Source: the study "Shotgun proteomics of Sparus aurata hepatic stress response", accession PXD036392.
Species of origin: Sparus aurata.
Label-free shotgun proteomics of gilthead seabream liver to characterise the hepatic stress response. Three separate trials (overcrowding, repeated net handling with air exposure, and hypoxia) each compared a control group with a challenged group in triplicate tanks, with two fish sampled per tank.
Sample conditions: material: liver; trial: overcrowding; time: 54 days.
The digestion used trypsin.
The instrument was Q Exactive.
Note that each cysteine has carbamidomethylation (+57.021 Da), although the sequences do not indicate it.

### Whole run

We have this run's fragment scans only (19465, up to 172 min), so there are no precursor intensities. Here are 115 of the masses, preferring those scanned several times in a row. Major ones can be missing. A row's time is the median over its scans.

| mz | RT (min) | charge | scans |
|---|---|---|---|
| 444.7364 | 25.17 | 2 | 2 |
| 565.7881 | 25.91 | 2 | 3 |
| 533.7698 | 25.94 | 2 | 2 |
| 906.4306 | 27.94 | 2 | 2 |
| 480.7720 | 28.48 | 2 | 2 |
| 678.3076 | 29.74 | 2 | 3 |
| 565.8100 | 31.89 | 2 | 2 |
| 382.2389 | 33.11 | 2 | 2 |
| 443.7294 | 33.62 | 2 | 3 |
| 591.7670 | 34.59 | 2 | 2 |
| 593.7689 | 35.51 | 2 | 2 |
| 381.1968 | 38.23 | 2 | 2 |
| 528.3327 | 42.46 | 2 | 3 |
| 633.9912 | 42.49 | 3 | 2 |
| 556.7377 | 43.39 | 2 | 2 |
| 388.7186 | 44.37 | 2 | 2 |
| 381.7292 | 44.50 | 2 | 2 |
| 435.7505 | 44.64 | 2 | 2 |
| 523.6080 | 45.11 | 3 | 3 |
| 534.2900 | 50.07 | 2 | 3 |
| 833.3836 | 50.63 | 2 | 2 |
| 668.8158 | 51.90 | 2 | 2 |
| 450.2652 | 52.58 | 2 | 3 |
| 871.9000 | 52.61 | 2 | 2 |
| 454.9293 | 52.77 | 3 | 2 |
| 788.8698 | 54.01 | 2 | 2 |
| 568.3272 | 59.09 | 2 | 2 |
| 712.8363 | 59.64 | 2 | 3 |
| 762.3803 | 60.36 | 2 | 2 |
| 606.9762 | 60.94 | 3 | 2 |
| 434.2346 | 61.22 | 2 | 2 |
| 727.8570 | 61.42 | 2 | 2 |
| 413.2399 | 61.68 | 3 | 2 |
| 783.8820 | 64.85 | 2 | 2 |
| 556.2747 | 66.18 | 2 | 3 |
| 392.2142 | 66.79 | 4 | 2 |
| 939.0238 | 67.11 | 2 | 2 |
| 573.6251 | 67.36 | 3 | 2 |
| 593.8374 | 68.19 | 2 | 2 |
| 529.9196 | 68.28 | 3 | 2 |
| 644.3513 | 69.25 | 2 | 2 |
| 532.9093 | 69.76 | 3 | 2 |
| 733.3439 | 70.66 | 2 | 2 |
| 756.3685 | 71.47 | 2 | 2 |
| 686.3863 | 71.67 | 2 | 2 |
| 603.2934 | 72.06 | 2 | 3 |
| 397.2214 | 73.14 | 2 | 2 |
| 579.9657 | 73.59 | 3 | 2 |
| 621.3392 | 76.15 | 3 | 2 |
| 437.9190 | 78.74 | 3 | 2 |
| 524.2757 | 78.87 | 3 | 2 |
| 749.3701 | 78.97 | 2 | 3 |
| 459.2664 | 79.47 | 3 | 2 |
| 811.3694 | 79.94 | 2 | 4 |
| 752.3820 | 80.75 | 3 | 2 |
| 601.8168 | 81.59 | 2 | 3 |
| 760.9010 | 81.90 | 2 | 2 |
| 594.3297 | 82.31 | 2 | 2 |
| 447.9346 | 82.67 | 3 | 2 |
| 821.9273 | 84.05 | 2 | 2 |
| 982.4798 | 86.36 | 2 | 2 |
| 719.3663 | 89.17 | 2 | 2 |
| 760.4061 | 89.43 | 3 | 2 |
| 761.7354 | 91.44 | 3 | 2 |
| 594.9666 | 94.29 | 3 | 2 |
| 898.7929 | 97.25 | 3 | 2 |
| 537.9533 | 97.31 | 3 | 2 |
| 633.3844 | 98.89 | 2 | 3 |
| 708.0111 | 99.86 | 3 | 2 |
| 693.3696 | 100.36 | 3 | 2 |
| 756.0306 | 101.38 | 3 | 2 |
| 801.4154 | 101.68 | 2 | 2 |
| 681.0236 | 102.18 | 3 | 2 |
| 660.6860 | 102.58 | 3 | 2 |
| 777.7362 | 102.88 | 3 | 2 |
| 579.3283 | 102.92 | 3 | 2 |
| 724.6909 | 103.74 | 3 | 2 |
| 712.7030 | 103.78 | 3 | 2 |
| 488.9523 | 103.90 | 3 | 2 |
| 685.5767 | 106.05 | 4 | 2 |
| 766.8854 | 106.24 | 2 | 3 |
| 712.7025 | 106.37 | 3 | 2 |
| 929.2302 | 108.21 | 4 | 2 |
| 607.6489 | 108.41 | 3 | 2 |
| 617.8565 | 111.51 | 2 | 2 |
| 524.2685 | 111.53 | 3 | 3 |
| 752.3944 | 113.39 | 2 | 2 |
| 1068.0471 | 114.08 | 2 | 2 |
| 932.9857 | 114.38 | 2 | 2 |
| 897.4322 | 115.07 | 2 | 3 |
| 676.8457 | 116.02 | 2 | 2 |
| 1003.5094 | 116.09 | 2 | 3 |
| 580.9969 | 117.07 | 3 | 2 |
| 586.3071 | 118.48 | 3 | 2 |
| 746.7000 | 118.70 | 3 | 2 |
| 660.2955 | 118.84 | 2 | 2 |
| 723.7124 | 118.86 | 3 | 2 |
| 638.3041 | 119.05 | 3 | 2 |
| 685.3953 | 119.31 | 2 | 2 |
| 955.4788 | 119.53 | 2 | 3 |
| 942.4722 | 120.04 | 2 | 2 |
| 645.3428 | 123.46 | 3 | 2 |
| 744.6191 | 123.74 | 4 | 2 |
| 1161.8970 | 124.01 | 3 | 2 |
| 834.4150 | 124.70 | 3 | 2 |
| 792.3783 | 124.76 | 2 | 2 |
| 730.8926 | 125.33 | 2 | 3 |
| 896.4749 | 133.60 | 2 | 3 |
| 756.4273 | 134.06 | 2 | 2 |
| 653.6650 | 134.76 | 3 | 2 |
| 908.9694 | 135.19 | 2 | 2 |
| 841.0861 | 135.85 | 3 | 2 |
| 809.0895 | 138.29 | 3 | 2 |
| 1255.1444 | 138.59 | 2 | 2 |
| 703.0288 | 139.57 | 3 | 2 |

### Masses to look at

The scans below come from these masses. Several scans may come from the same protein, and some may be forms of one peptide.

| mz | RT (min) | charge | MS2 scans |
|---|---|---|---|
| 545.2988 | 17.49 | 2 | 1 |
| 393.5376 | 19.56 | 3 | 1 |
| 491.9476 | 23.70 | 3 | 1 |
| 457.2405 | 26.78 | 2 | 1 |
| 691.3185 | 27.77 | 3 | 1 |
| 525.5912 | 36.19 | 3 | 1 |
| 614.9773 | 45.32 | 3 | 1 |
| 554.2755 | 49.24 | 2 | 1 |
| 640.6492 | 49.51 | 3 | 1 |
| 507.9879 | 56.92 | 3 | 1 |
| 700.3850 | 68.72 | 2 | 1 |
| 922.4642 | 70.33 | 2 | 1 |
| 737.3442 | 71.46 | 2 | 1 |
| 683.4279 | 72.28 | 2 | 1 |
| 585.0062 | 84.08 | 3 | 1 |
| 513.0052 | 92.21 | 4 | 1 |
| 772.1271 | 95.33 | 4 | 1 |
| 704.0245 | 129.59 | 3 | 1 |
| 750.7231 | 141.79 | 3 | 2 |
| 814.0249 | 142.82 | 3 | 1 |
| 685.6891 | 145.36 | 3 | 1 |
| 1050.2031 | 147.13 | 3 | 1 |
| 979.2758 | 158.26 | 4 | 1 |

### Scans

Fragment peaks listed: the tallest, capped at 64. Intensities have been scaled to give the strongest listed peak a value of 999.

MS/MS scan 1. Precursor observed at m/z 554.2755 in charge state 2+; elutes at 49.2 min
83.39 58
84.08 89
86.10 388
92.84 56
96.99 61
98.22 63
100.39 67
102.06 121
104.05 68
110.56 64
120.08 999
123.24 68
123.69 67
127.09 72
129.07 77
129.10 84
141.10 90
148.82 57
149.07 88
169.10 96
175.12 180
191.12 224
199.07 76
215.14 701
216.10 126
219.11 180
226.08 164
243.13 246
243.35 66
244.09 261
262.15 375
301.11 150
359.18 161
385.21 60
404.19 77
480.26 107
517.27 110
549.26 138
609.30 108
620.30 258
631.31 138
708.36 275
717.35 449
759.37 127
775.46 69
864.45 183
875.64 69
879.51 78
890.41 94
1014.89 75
Fragment assignments: 120.08 is imm(F) | 262.15 is y2 | 708.36 is y6 | 244.09 is b2 | 864.45 is y8 | 175.12 is y1 | 226.08 is b2-H2O | 301.11 is b3 | 216.10 is a2 | 102.06 is imm(E) | 609.30 is y5 | 480.26 is y4 | 385.21 is internal-EGVV
Match: NEGVVEFASR, probability 99%
From: Serine/arginine-rich splicing factor 5 (srsf5a, A0A671YNW8)
Another precursor seems to contribute: FAMQNLNDR (2+, m/z 554.76): 219.11 is b2 | 404.19 is y3 | 517.27 is y4 | 631.31 is y5 | 759.37 is y6 | 890.41 is y7

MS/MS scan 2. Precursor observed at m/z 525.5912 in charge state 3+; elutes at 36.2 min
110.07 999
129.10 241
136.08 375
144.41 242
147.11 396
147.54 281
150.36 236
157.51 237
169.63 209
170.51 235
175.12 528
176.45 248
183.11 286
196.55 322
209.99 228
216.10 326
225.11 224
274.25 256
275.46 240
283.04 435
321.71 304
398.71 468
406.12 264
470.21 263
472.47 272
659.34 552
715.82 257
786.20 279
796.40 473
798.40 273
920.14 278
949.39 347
Fragment assignments: 110.07 is imm(H) | 659.34 is y6 | 175.12 is y1 | 796.40 is y7 | 398.71 is y7^2 | 136.08 is imm(Y) | 216.10 is b2
Match: TNTYDAIHGQAIDR, probability 90%
From: Carnitine O-acetyltransferase (CRAT, A0A671UIP2)

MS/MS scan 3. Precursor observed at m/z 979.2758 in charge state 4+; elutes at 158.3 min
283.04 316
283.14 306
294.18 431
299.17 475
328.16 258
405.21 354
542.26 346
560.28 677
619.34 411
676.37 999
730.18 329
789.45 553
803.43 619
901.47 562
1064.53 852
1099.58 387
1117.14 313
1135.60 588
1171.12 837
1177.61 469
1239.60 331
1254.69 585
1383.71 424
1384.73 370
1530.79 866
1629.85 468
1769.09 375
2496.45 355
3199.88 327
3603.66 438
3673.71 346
Fragment assignments: 676.37 is y6 | 1530.79 is y14 | 1064.53 is b9 | 560.28 is b5 | 1254.69 is y12 | 901.47 is b8 | 789.45 is y7 | 299.17 is internal-LGQ | 1177.61 is b10 | 1629.85 is y15 | 294.18 is y2 | 1383.71 is y13 | 619.34 is y5 | 1099.58 is y21^2 | 405.21 is y3-H2O | 542.26 is b5-H2O | 328.16 is internal-AGAQ
Match: MLTDVIVEYLLGQVAAGAQALQVFESHAGILGPVEFK, probability 90%
From: Uroporphyrinogen decarboxylase (UROD, A0A671WWX7)

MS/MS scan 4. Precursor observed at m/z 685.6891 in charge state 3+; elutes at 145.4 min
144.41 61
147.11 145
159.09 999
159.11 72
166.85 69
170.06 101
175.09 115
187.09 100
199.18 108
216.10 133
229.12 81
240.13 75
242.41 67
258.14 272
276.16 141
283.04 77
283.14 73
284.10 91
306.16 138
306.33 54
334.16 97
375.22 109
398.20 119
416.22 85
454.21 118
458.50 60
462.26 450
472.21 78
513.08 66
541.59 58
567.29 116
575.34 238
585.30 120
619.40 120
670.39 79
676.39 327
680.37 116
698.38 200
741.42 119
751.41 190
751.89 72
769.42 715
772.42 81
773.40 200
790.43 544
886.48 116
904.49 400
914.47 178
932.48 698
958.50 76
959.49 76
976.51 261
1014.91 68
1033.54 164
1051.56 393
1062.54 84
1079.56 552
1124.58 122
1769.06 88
Fragment assignments: 159.09 is imm(W) | 769.42 is b7 | 932.48 is b8 | 1079.56 is b9 | 790.43 is y7 | 462.26 is y4 | 904.49 is a8 | 1051.56 is a9 | 676.39 is y6 | 258.14 is y2-H2O | 976.51 is y8 | 575.34 is y5 | 698.38 is b6 | 773.40 is y7-NH3 | 751.41 is b7-H2O | 914.47 is b8-H2O | 147.11 is y1 | 276.16 is y2 | 306.16 is internal-FW-CO | 216.10 is internal-NT | 585.30 is b5 | 741.42 is a7 | 454.21 is b4-H2O | 567.29 is b5-H2O | 680.37 is b6-H2O | 375.22 is y3 | 334.16 is internal-FW | 416.22 is internal-NTLS | 229.12 is internal-VE | 772.42 is y7-H2O | 670.39 is a6 | 472.21 is b4 | 958.50 is y8-H2O | 959.49 is y8-NH3
Match: EADRLLAYFWNTLSVEK, probability 99%
From: Cytochrome P450 family 8 subfamily B member 1, tandem duplicate 3 (CYP8B1, A0A671Y8T3)

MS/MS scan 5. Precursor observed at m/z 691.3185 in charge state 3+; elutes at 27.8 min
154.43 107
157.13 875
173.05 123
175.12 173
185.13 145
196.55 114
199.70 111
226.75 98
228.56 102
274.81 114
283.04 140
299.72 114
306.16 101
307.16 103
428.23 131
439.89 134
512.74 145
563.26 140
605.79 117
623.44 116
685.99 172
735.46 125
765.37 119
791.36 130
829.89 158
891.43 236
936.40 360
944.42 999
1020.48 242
Fragment assignments: 944.42 is y15^2 | 157.13 is a2 | 1020.48 is y8 | 891.43 is y7 | 175.12 is y1 | 185.13 is b2 | 563.26 is y4 | 306.16 is y2
Match: AIDDENRTHESQIQEMR, probability 90%
From: Myosin, heavy chain 11a, smooth muscle (MYH11, A0A671WNR2)

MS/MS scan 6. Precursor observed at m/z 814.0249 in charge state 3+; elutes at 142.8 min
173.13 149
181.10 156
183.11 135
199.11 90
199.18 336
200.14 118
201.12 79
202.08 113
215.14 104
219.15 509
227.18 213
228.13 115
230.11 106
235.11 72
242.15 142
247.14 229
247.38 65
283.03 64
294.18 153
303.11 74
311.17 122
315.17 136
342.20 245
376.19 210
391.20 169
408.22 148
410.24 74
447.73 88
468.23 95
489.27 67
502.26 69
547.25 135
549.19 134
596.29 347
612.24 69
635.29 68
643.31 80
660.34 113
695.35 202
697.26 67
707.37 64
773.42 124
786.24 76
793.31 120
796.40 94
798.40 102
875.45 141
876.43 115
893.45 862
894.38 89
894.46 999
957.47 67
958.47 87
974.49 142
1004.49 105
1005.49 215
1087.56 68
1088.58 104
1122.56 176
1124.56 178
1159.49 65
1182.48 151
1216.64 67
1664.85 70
Fragment assignments: 219.15 is a2 | 247.14 is b2 | 376.19 is b3 | 1182.48 is y9 | 549.19 is y4 | 793.31 is y6 | 489.27 is b4
Match: FVELLMWSDHPEYPFHDDY, probability 90%
From: NADP-dependent oxidoreductase domain-containing protein (LOC115595426, A0A671V8K8)
Another precursor seems to contribute: LLDFGNLSNLQVTQPTVGMNFK (3+, m/z 812.76): 227.18 is b2 | 294.18 is y2 | 342.20 is b3 | 408.22 is y3 | 596.29 is y5 | 660.34 is b6 | 695.35 is y6 | 773.42 is b7 | 796.40 is y7 | 893.45 is y8 | 974.49 is b9 | 1122.56 is y10

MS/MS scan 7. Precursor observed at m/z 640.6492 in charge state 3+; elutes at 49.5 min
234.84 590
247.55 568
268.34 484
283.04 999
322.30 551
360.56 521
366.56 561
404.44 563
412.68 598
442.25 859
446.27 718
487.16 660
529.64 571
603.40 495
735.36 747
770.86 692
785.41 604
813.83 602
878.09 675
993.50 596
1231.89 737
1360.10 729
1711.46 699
Fragment assignments: 735.36 is y7 | 446.27 is y4
Match: LQRELDEATESSDALSR, probability 60%
From: Myosin, heavy chain 11a, smooth muscle (MYH11, A0A671WNR2), if the peptide is right

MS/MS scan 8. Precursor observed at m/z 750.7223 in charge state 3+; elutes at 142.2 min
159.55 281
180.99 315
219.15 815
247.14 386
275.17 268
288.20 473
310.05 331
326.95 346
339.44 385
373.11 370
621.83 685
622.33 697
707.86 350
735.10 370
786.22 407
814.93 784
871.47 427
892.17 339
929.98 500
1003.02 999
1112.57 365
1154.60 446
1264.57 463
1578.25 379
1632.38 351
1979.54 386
Fragment assignments: 219.15 is a2 | 814.93 is y15^2 | 622.33 is b5 | 621.83 is y11^2 | 288.20 is y2 | 1154.60 is y10-NH3 | 871.47 is y16^2 | 247.14 is b2 | 707.86 is y13^2
Match: VFFDITIGDAPAGRIEMELR, probability 90%
From: Peptidyl-prolyl cis-trans isomerase (LOC115592636, A0A671YKH6)

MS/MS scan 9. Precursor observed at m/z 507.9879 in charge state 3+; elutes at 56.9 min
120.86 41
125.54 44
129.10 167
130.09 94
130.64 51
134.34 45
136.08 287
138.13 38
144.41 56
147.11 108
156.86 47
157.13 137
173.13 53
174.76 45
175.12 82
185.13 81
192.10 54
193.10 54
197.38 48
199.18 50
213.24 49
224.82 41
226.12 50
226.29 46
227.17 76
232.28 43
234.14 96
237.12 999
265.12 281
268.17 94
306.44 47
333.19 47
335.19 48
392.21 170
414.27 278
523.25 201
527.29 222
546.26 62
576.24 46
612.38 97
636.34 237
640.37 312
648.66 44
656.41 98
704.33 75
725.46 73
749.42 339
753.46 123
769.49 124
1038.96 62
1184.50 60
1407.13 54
Fragment assignments: 640.37 is b5 | 414.27 is y4 | 527.29 is b4 | 129.10 is y1-H2O | 769.49 is y7 | 753.46 is b6 | 147.11 is y1 | 656.41 is y6 | 612.38 is a5 | 268.17 is internal-PGL | 130.09 is y1-NH3 | 725.46 is a6
Match: RQLELILNKPGLK, probability 65%; or RQLELLLNKPGLK, probability 35%
Mass alone cannot separate the I and L versions.
From: NADP-dependent oxidoreductase domain-containing protein (LOC115595426, A0A671V8K8)

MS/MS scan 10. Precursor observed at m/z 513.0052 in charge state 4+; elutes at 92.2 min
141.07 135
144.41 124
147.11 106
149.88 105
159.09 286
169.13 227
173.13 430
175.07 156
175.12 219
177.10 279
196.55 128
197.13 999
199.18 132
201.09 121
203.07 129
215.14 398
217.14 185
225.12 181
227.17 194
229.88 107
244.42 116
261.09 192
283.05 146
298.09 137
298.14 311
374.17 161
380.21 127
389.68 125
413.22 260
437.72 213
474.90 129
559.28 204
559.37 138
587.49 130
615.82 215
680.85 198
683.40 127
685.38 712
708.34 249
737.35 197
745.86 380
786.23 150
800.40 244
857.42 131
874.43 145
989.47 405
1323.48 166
Fragment assignments: no assignments
Match: unknown

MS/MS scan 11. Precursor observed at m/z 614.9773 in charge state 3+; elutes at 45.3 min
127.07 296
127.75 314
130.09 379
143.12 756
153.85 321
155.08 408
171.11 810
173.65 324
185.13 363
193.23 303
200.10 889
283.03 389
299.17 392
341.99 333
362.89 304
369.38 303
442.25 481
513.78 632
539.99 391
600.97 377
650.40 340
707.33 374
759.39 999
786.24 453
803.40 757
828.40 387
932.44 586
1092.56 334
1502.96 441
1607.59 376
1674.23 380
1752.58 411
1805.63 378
Fragment assignments: 171.11 is b2 | 803.40 is y6 | 143.12 is a2 | 932.44 is y7 | 299.17 is b3 | 828.40 is y13-NH3^2 | 130.09 is y1-NH3 | 707.33 is y11-H2O^2
Match: VAQLEEQLEQENREK, probability 90%
From: Myosin, heavy chain 11a, smooth muscle (MYH11, A0A671WNR2)

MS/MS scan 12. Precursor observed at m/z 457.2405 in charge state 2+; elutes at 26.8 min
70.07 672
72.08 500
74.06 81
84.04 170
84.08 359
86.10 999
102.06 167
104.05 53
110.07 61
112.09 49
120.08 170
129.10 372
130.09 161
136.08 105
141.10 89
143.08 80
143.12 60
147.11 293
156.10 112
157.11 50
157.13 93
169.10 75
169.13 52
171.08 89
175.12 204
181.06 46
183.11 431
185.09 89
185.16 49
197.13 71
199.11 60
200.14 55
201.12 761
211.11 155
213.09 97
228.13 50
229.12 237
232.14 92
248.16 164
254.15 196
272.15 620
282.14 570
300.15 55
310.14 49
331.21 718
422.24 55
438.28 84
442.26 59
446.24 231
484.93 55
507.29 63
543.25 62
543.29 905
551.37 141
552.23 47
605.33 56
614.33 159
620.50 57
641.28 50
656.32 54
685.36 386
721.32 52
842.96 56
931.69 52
Fragment assignments: 543.29 is y5 | 201.12 is a2 | 331.21 is y3 | 70.07 is imm(P) | 272.15 is y5^2 | 282.14 is b3-H2O | 72.08 is imm(V) | 685.36 is y7 | 229.12 is b2 | 446.24 is y4 | 175.12 is y1 | 84.04 is imm(E-H2O) | 102.06 is a1 | 614.33 is y6 | 211.11 is b2-H2O | 213.09 is internal-PD | 232.14 is y2 | 141.10 is internal-AP-CO | 185.09 is internal-PD-CO | 143.08 is internal-AA | 169.10 is internal-AP | 300.15 is b3 | 157.11 is y1-H2O | 112.09 is imm(R-NH3)
Match: EVAAPDVGR, probability 99%
From: Flotillin (FLOT2, A0A671YIX3)

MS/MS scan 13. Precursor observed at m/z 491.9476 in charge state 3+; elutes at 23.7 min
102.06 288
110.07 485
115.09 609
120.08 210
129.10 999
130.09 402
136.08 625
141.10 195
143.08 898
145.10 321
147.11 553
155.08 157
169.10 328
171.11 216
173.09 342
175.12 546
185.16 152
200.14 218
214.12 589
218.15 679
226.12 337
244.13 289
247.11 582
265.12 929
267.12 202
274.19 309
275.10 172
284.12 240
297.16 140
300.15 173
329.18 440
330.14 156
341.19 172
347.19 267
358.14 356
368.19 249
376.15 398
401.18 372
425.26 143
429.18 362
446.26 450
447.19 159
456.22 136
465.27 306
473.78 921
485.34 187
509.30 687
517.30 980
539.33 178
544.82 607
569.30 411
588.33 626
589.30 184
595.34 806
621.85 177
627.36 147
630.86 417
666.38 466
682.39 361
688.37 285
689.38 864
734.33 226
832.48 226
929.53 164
Fragment assignments: 473.78 is y9^2 | 143.08 is b2 | 595.34 is y12^2 | 509.30 is y10^2 | 115.09 is a2 | 544.82 is y11^2 | 214.12 is b3 | 175.12 is y1 | 666.38 is y14^2 | 630.86 is y13^2 | 226.12 is internal-AAT-H2O | 274.19 is y2 | 465.27 is y9-NH3^2 | 244.13 is internal-AAT | 368.19 is b5-H2O | 832.48 is y8-NH3 | 539.33 is y5 | 621.85 is y13-H2O^2 | 929.53 is y9-NH3 | 425.26 is y8^2
Match: AAAATAAPPGRPPAVR, probability 99%
From: Dynamin-2 (LOC115580325, A0A671X3G6)
Another precursor seems to contribute: DSVIIDGHK (2+, m/z 492.26): 147.11 is y1 | 341.19 is y3 | 456.22 is y4 | 569.30 is y5 | 682.39 is y6

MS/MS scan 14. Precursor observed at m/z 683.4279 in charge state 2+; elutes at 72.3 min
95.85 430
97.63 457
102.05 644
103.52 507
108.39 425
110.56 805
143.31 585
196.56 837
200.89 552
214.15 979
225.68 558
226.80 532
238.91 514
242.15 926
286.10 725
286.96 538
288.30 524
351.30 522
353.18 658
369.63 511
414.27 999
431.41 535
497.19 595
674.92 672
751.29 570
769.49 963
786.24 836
Fragment assignments: 414.27 is y4 | 214.15 is a2 | 769.49 is y7 | 242.15 is b2 | 674.92 is prec-NH3^2 | 353.18 is b3-H2O | 102.05 is imm(E)
Match: QLELILNKPGLK, probability 60%; or QLELLLNKPGLK, probability 30%
Mass alone cannot separate the I and L versions.
From: NADP-dependent oxidoreductase domain-containing protein (LOC115595426, A0A671V8K8)

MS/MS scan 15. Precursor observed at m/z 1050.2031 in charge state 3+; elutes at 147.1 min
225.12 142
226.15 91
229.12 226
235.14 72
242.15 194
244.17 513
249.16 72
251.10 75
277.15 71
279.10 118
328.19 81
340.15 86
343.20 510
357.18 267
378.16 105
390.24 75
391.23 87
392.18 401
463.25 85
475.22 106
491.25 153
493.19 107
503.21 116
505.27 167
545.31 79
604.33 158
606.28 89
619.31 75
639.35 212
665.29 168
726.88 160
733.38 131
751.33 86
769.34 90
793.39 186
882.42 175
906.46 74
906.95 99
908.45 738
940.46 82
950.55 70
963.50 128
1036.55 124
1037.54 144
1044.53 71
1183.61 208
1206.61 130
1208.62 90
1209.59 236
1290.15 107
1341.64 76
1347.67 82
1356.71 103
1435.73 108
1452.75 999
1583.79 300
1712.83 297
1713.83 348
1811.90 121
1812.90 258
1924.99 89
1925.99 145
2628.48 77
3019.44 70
Fragment assignments: 1452.75 is y13 | 908.45 is y8 | 244.17 is y2 | 343.20 is b3 | 392.18 is internal-LDY | 1713.83 is y15+i | 1583.79 is y14 | 1712.83 is y15 | 357.18 is internal-QLD | 1812.90 is y16+i | 229.12 is internal-LD | 639.35 is y5 | 1183.61 is y10 | 242.15 is internal-LQ | 793.39 is y7-H2O | 665.29 is internal-PGDTFF | 505.27 is internal-DLYI | 726.88 is y13^2 | 491.25 is internal-LDYV | 1925.99 is y17+i | 1037.54 is y9+i | 1206.61 is b10-H2O | 1036.55 is y9 | 1811.90 is y16 | 279.10 is internal-DY | 1435.73 is y13-NH3 | 493.19 is internal-DYVD | 378.16 is internal-DYV | 906.95 is y16^2+i | 226.15 is y2-H2O | 1924.99 is y17 | 391.23 is y3 | 328.19 is internal-VDL | 545.31 is internal-PTAFK | 251.10 is internal-DY-CO | 390.24 is internal-LYI | 906.46 is y16^2 | 249.16 is internal-LY-CO | 277.15 is internal-LY | 1044.53 is y18^2
Match: TLQLDYVDLYIVEMPTAFKPGDTFFPK, probability 99%
From: NADP-dependent oxidoreductase domain-containing protein (LOC115595426, A0A671V8K8)

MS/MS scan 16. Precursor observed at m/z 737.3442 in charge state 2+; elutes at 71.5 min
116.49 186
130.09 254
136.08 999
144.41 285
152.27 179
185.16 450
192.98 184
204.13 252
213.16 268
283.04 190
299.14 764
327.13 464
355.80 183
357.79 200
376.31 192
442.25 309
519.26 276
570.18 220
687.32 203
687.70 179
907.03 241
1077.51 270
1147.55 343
Fragment assignments: 136.08 is imm(Y) | 299.14 is a2 | 327.13 is b2 | 1147.55 is y10 | 519.26 is y4 | 130.09 is y1-NH3 | 204.13 is y2
Match: YYAGWADKWEGK, probability 90%
From: aldehyde dehydrogenase (NAD(+)) (ALDH2, A0A671XID6)

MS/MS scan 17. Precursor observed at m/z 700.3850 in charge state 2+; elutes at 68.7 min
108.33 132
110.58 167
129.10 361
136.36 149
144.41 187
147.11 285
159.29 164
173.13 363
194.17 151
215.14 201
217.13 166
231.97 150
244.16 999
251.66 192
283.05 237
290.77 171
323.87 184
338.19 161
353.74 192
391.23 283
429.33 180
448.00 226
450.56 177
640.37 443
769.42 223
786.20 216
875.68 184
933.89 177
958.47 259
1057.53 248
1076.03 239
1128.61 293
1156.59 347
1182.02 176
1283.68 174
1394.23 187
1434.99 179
Fragment assignments: 244.16 is y2 | 129.10 is y1-H2O | 1156.59 is b10 | 1128.61 is a10 | 147.11 is y1 | 958.47 is b8 | 1057.53 is b9 | 215.14 is a2
Match: IEMELRADVVPK, probability 90%
From: Peptidyl-prolyl cis-trans isomerase (LOC115592636, A0A671YKH6)

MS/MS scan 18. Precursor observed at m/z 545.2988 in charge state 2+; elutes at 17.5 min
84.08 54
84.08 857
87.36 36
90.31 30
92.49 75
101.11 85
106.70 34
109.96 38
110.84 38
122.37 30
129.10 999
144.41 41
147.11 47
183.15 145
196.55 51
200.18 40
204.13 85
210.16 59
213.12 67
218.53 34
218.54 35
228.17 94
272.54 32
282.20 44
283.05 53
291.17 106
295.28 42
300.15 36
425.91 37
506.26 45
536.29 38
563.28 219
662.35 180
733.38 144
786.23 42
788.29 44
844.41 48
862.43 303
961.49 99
Fragment assignments: 129.10 is y1-H2O | 84.08 is imm(K-NH3) | 862.43 is y9 | 563.28 is y6 | 662.35 is y7 | 733.38 is y8 | 291.17 is y3 | 961.49 is y10 | 228.17 is b2 | 101.11 is a1 | 204.13 is y2 | 210.16 is b2-H2O | 844.41 is y9-H2O | 147.11 is y1 | 506.26 is y5 | 200.18 is a2 | 536.29 is prec-H2O^2 | 300.15 is internal-VEA
Match: KVEAVGSQSGK, probability 99%
From: Peptidyl-prolyl cis-trans isomerase (LOC115592636, A0A671YKH6)

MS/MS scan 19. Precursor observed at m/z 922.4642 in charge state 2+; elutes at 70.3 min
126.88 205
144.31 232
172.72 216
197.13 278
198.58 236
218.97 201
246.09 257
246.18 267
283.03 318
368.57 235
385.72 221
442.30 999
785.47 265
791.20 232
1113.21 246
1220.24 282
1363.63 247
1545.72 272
Fragment assignments: 442.30 is y4 | 246.18 is y2 | 785.47 is y7 | 246.09 is b2
Match: MNQQNSQDLTLEPVVK, probability 90%
From: Heat shock protein 4a (HSPA4, A0A671TS23)

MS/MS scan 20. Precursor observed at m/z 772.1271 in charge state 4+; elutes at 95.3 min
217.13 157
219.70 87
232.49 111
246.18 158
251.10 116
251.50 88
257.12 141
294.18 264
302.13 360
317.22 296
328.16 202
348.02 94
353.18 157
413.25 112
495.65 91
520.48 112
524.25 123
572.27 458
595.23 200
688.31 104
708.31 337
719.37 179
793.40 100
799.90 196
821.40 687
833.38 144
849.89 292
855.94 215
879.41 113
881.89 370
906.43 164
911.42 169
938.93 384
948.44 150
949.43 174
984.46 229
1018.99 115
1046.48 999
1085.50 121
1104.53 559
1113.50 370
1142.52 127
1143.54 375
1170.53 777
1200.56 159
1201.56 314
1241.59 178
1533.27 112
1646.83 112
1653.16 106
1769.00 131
Fragment assignments: 1104.53 is y9 | 302.13 is b3 | 294.18 is y2 | 855.94 is y15^2 | 1241.59 is y10 | 833.38 is b7 | 1018.99 is y18-H2O^2 | 688.31 is b12^2
Match: SVDYPRDPTTNEITAAIHPQLQDNDFK, probability 90%
From: N-acyl-aromatic-L-amino acid amidohydrolase (LOC115583304, A0A671TVW0)

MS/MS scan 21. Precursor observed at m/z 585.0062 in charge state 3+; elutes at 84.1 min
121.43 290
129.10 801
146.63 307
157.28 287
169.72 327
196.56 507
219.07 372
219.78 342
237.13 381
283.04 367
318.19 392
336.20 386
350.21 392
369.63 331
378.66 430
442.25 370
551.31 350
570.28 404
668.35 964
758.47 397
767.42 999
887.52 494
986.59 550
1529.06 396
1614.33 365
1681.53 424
Fragment assignments: 767.42 is b7 | 668.35 is b6 | 129.10 is y1-H2O | 986.59 is y9 | 887.52 is y8 | 758.47 is y7 | 318.19 is b3-H2O | 336.20 is b3 | 237.13 is b2
Match: HVVFGQVVEGLDVVKK, probability 90%
From: Peptidyl-prolyl cis-trans isomerase (LOC115592636, A0A671YKH6)

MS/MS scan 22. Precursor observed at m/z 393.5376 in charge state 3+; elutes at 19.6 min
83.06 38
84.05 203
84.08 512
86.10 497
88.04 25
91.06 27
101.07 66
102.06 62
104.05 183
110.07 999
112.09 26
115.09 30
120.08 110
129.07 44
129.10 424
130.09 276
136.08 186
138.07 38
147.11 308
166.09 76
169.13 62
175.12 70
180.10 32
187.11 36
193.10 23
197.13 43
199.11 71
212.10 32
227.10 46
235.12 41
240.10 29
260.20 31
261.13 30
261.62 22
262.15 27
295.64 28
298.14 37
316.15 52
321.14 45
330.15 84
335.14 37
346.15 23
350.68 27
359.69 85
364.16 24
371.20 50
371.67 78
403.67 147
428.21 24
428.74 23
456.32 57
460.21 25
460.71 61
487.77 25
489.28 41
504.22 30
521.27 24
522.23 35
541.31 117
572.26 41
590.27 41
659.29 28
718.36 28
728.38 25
Fragment assignments: 110.07 is imm(H) | 84.08 is imm(K-NH3) | 86.10 is imm(L/I) | 129.10 is y1-H2O | 147.11 is y1 | 130.09 is y1-NH3 | 84.05 is imm(E-H2O) | 104.05 is imm(M) | 403.67 is b7^2 | 330.15 is b6^2 | 199.11 is internal-PE-CO | 102.06 is imm(E) | 456.32 is y4-CH4SO | 227.10 is internal-PE | 321.14 is b6-H2O^2 | 489.28 is y9-CH4SO^2 | 235.12 is b2 | 298.14 is internal-PEA | 522.23 is b5 | 260.20 is y2 | 504.22 is b5-H2O | 261.13 is internal-M(+15.99)L | 659.29 is b6 | 460.21 is b8^2 | 364.16 is b3 | 521.27 is y9^2 | 346.15 is b3-H2O | 261.62 is b5^2
Match: HPEASHM(+15.99)LLK, probability 99%
From: Uroporphyrinogen decarboxylase (UROD, A0A671WWX7)

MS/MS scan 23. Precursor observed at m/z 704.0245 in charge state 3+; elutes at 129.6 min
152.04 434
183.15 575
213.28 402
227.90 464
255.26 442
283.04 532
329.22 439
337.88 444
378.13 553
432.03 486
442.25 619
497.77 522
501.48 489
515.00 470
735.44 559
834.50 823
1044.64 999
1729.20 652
Fragment assignments: 1044.64 is y9 | 834.50 is y7 | 735.44 is y6 | 378.13 is b3 | 329.22 is y3-H2O
Match: FDDFNNQGQPLVIQFTVK, probability 60%
From: Calreticulin (CALR, A0A671VE88), if the peptide is right

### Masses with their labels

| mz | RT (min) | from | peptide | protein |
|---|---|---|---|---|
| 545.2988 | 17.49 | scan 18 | KVEAVGSQSGK | Peptidyl-prolyl cis-trans isomerase (A0A671YKH6) |
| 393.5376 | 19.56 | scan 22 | HPEASHM(+15.99)LLK | UROD |
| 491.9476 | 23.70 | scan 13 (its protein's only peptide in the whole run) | AAAATAAPPGRPPAVR | Dynamin-2 (A0A671X3G6) (rests on one peptide) |
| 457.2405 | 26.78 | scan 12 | EVAAPDVGR | FLOT2 |
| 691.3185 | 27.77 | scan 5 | AIDDENRTHESQIQEMR | MYH11 |
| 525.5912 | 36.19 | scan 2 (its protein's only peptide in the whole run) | TNTYDAIHGQAIDR | CRAT (rests on one peptide) |
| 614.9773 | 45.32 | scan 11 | VAQLEEQLEQENREK | MYH11 |
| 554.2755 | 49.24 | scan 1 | NEGVVEFASR | srsf5a |
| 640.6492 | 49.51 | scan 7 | LQRELDEATESSDALSR (uncertain) | MYH11, if the peptide is right |
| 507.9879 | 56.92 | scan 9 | RQLELILNKPGLK (I or L uncertain) | NADP-dependent oxidoreductase domain-containing protein (A0A671V8K8) |
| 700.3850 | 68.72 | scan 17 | IEMELRADVVPK | Peptidyl-prolyl cis-trans isomerase (A0A671YKH6) |
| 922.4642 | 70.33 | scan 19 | MNQQNSQDLTLEPVVK | HSPA4 |
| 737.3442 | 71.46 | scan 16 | YYAGWADKWEGK | ALDH2 |
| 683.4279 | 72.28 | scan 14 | QLELILNKPGLK (I or L uncertain) | NADP-dependent oxidoreductase domain-containing protein (A0A671V8K8) |
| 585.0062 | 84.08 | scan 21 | HVVFGQVVEGLDVVKK | Peptidyl-prolyl cis-trans isomerase (A0A671YKH6) |
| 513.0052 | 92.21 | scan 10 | unlabelled | - |
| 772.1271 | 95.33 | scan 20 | SVDYPRDPTTNEITAAIHPQLQDNDFK | N-acyl-aromatic-L-amino acid amidohydrolase (A0A671TVW0) |
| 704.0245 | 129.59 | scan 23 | FDDFNNQGQPLVIQFTVK (uncertain) | CALR, if the peptide is right |
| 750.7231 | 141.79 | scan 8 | VFFDITIGDAPAGRIEMELR | Peptidyl-prolyl cis-trans isomerase (A0A671YKH6) |
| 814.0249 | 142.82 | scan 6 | FVELLMWSDHPEYPFHDDY | NADP-dependent oxidoreductase domain-containing protein (A0A671V8K8) |
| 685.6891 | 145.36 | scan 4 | EADRLLAYFWNTLSVEK | CYP8B1 |
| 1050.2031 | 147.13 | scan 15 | TLQLDYVDLYIVEMPTAFKPGDTFFPK | NADP-dependent oxidoreductase domain-containing protein (A0A671V8K8) |
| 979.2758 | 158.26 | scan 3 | MLTDVIVEYLLGQVAAGAQALQVFESHAGILGPVEFK | UROD |

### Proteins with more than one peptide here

- Scans 3 and 22: 2 peptides of Uroporphyrinogen decarboxylase (UROD, A0A671WWX7). These scans cover residues 199-245 of its 382 residues.
- Scans 5 and 11: 2 peptides of Myosin, heavy chain 11a, smooth muscle (MYH11, A0A671WNR2). These scans cover residues 1175-1191 and 1826-1840 of its 1974 residues. Scan 7 may belong here too.
- Scans 6, 9, 14 and 15: 4 peptides of NADP-dependent oxidoreductase domain-containing protein (LOC115595426, A0A671V8K8). These scans cover residues 108-134, 174-186 and 310-328 of its 328 residues.
- Scans 8, 17, 18 and 21: 4 peptides of Peptidyl-prolyl cis-trans isomerase (LOC115592636, A0A671YKH6). These scans cover residues 6-31 and 126-151 of its 164 residues.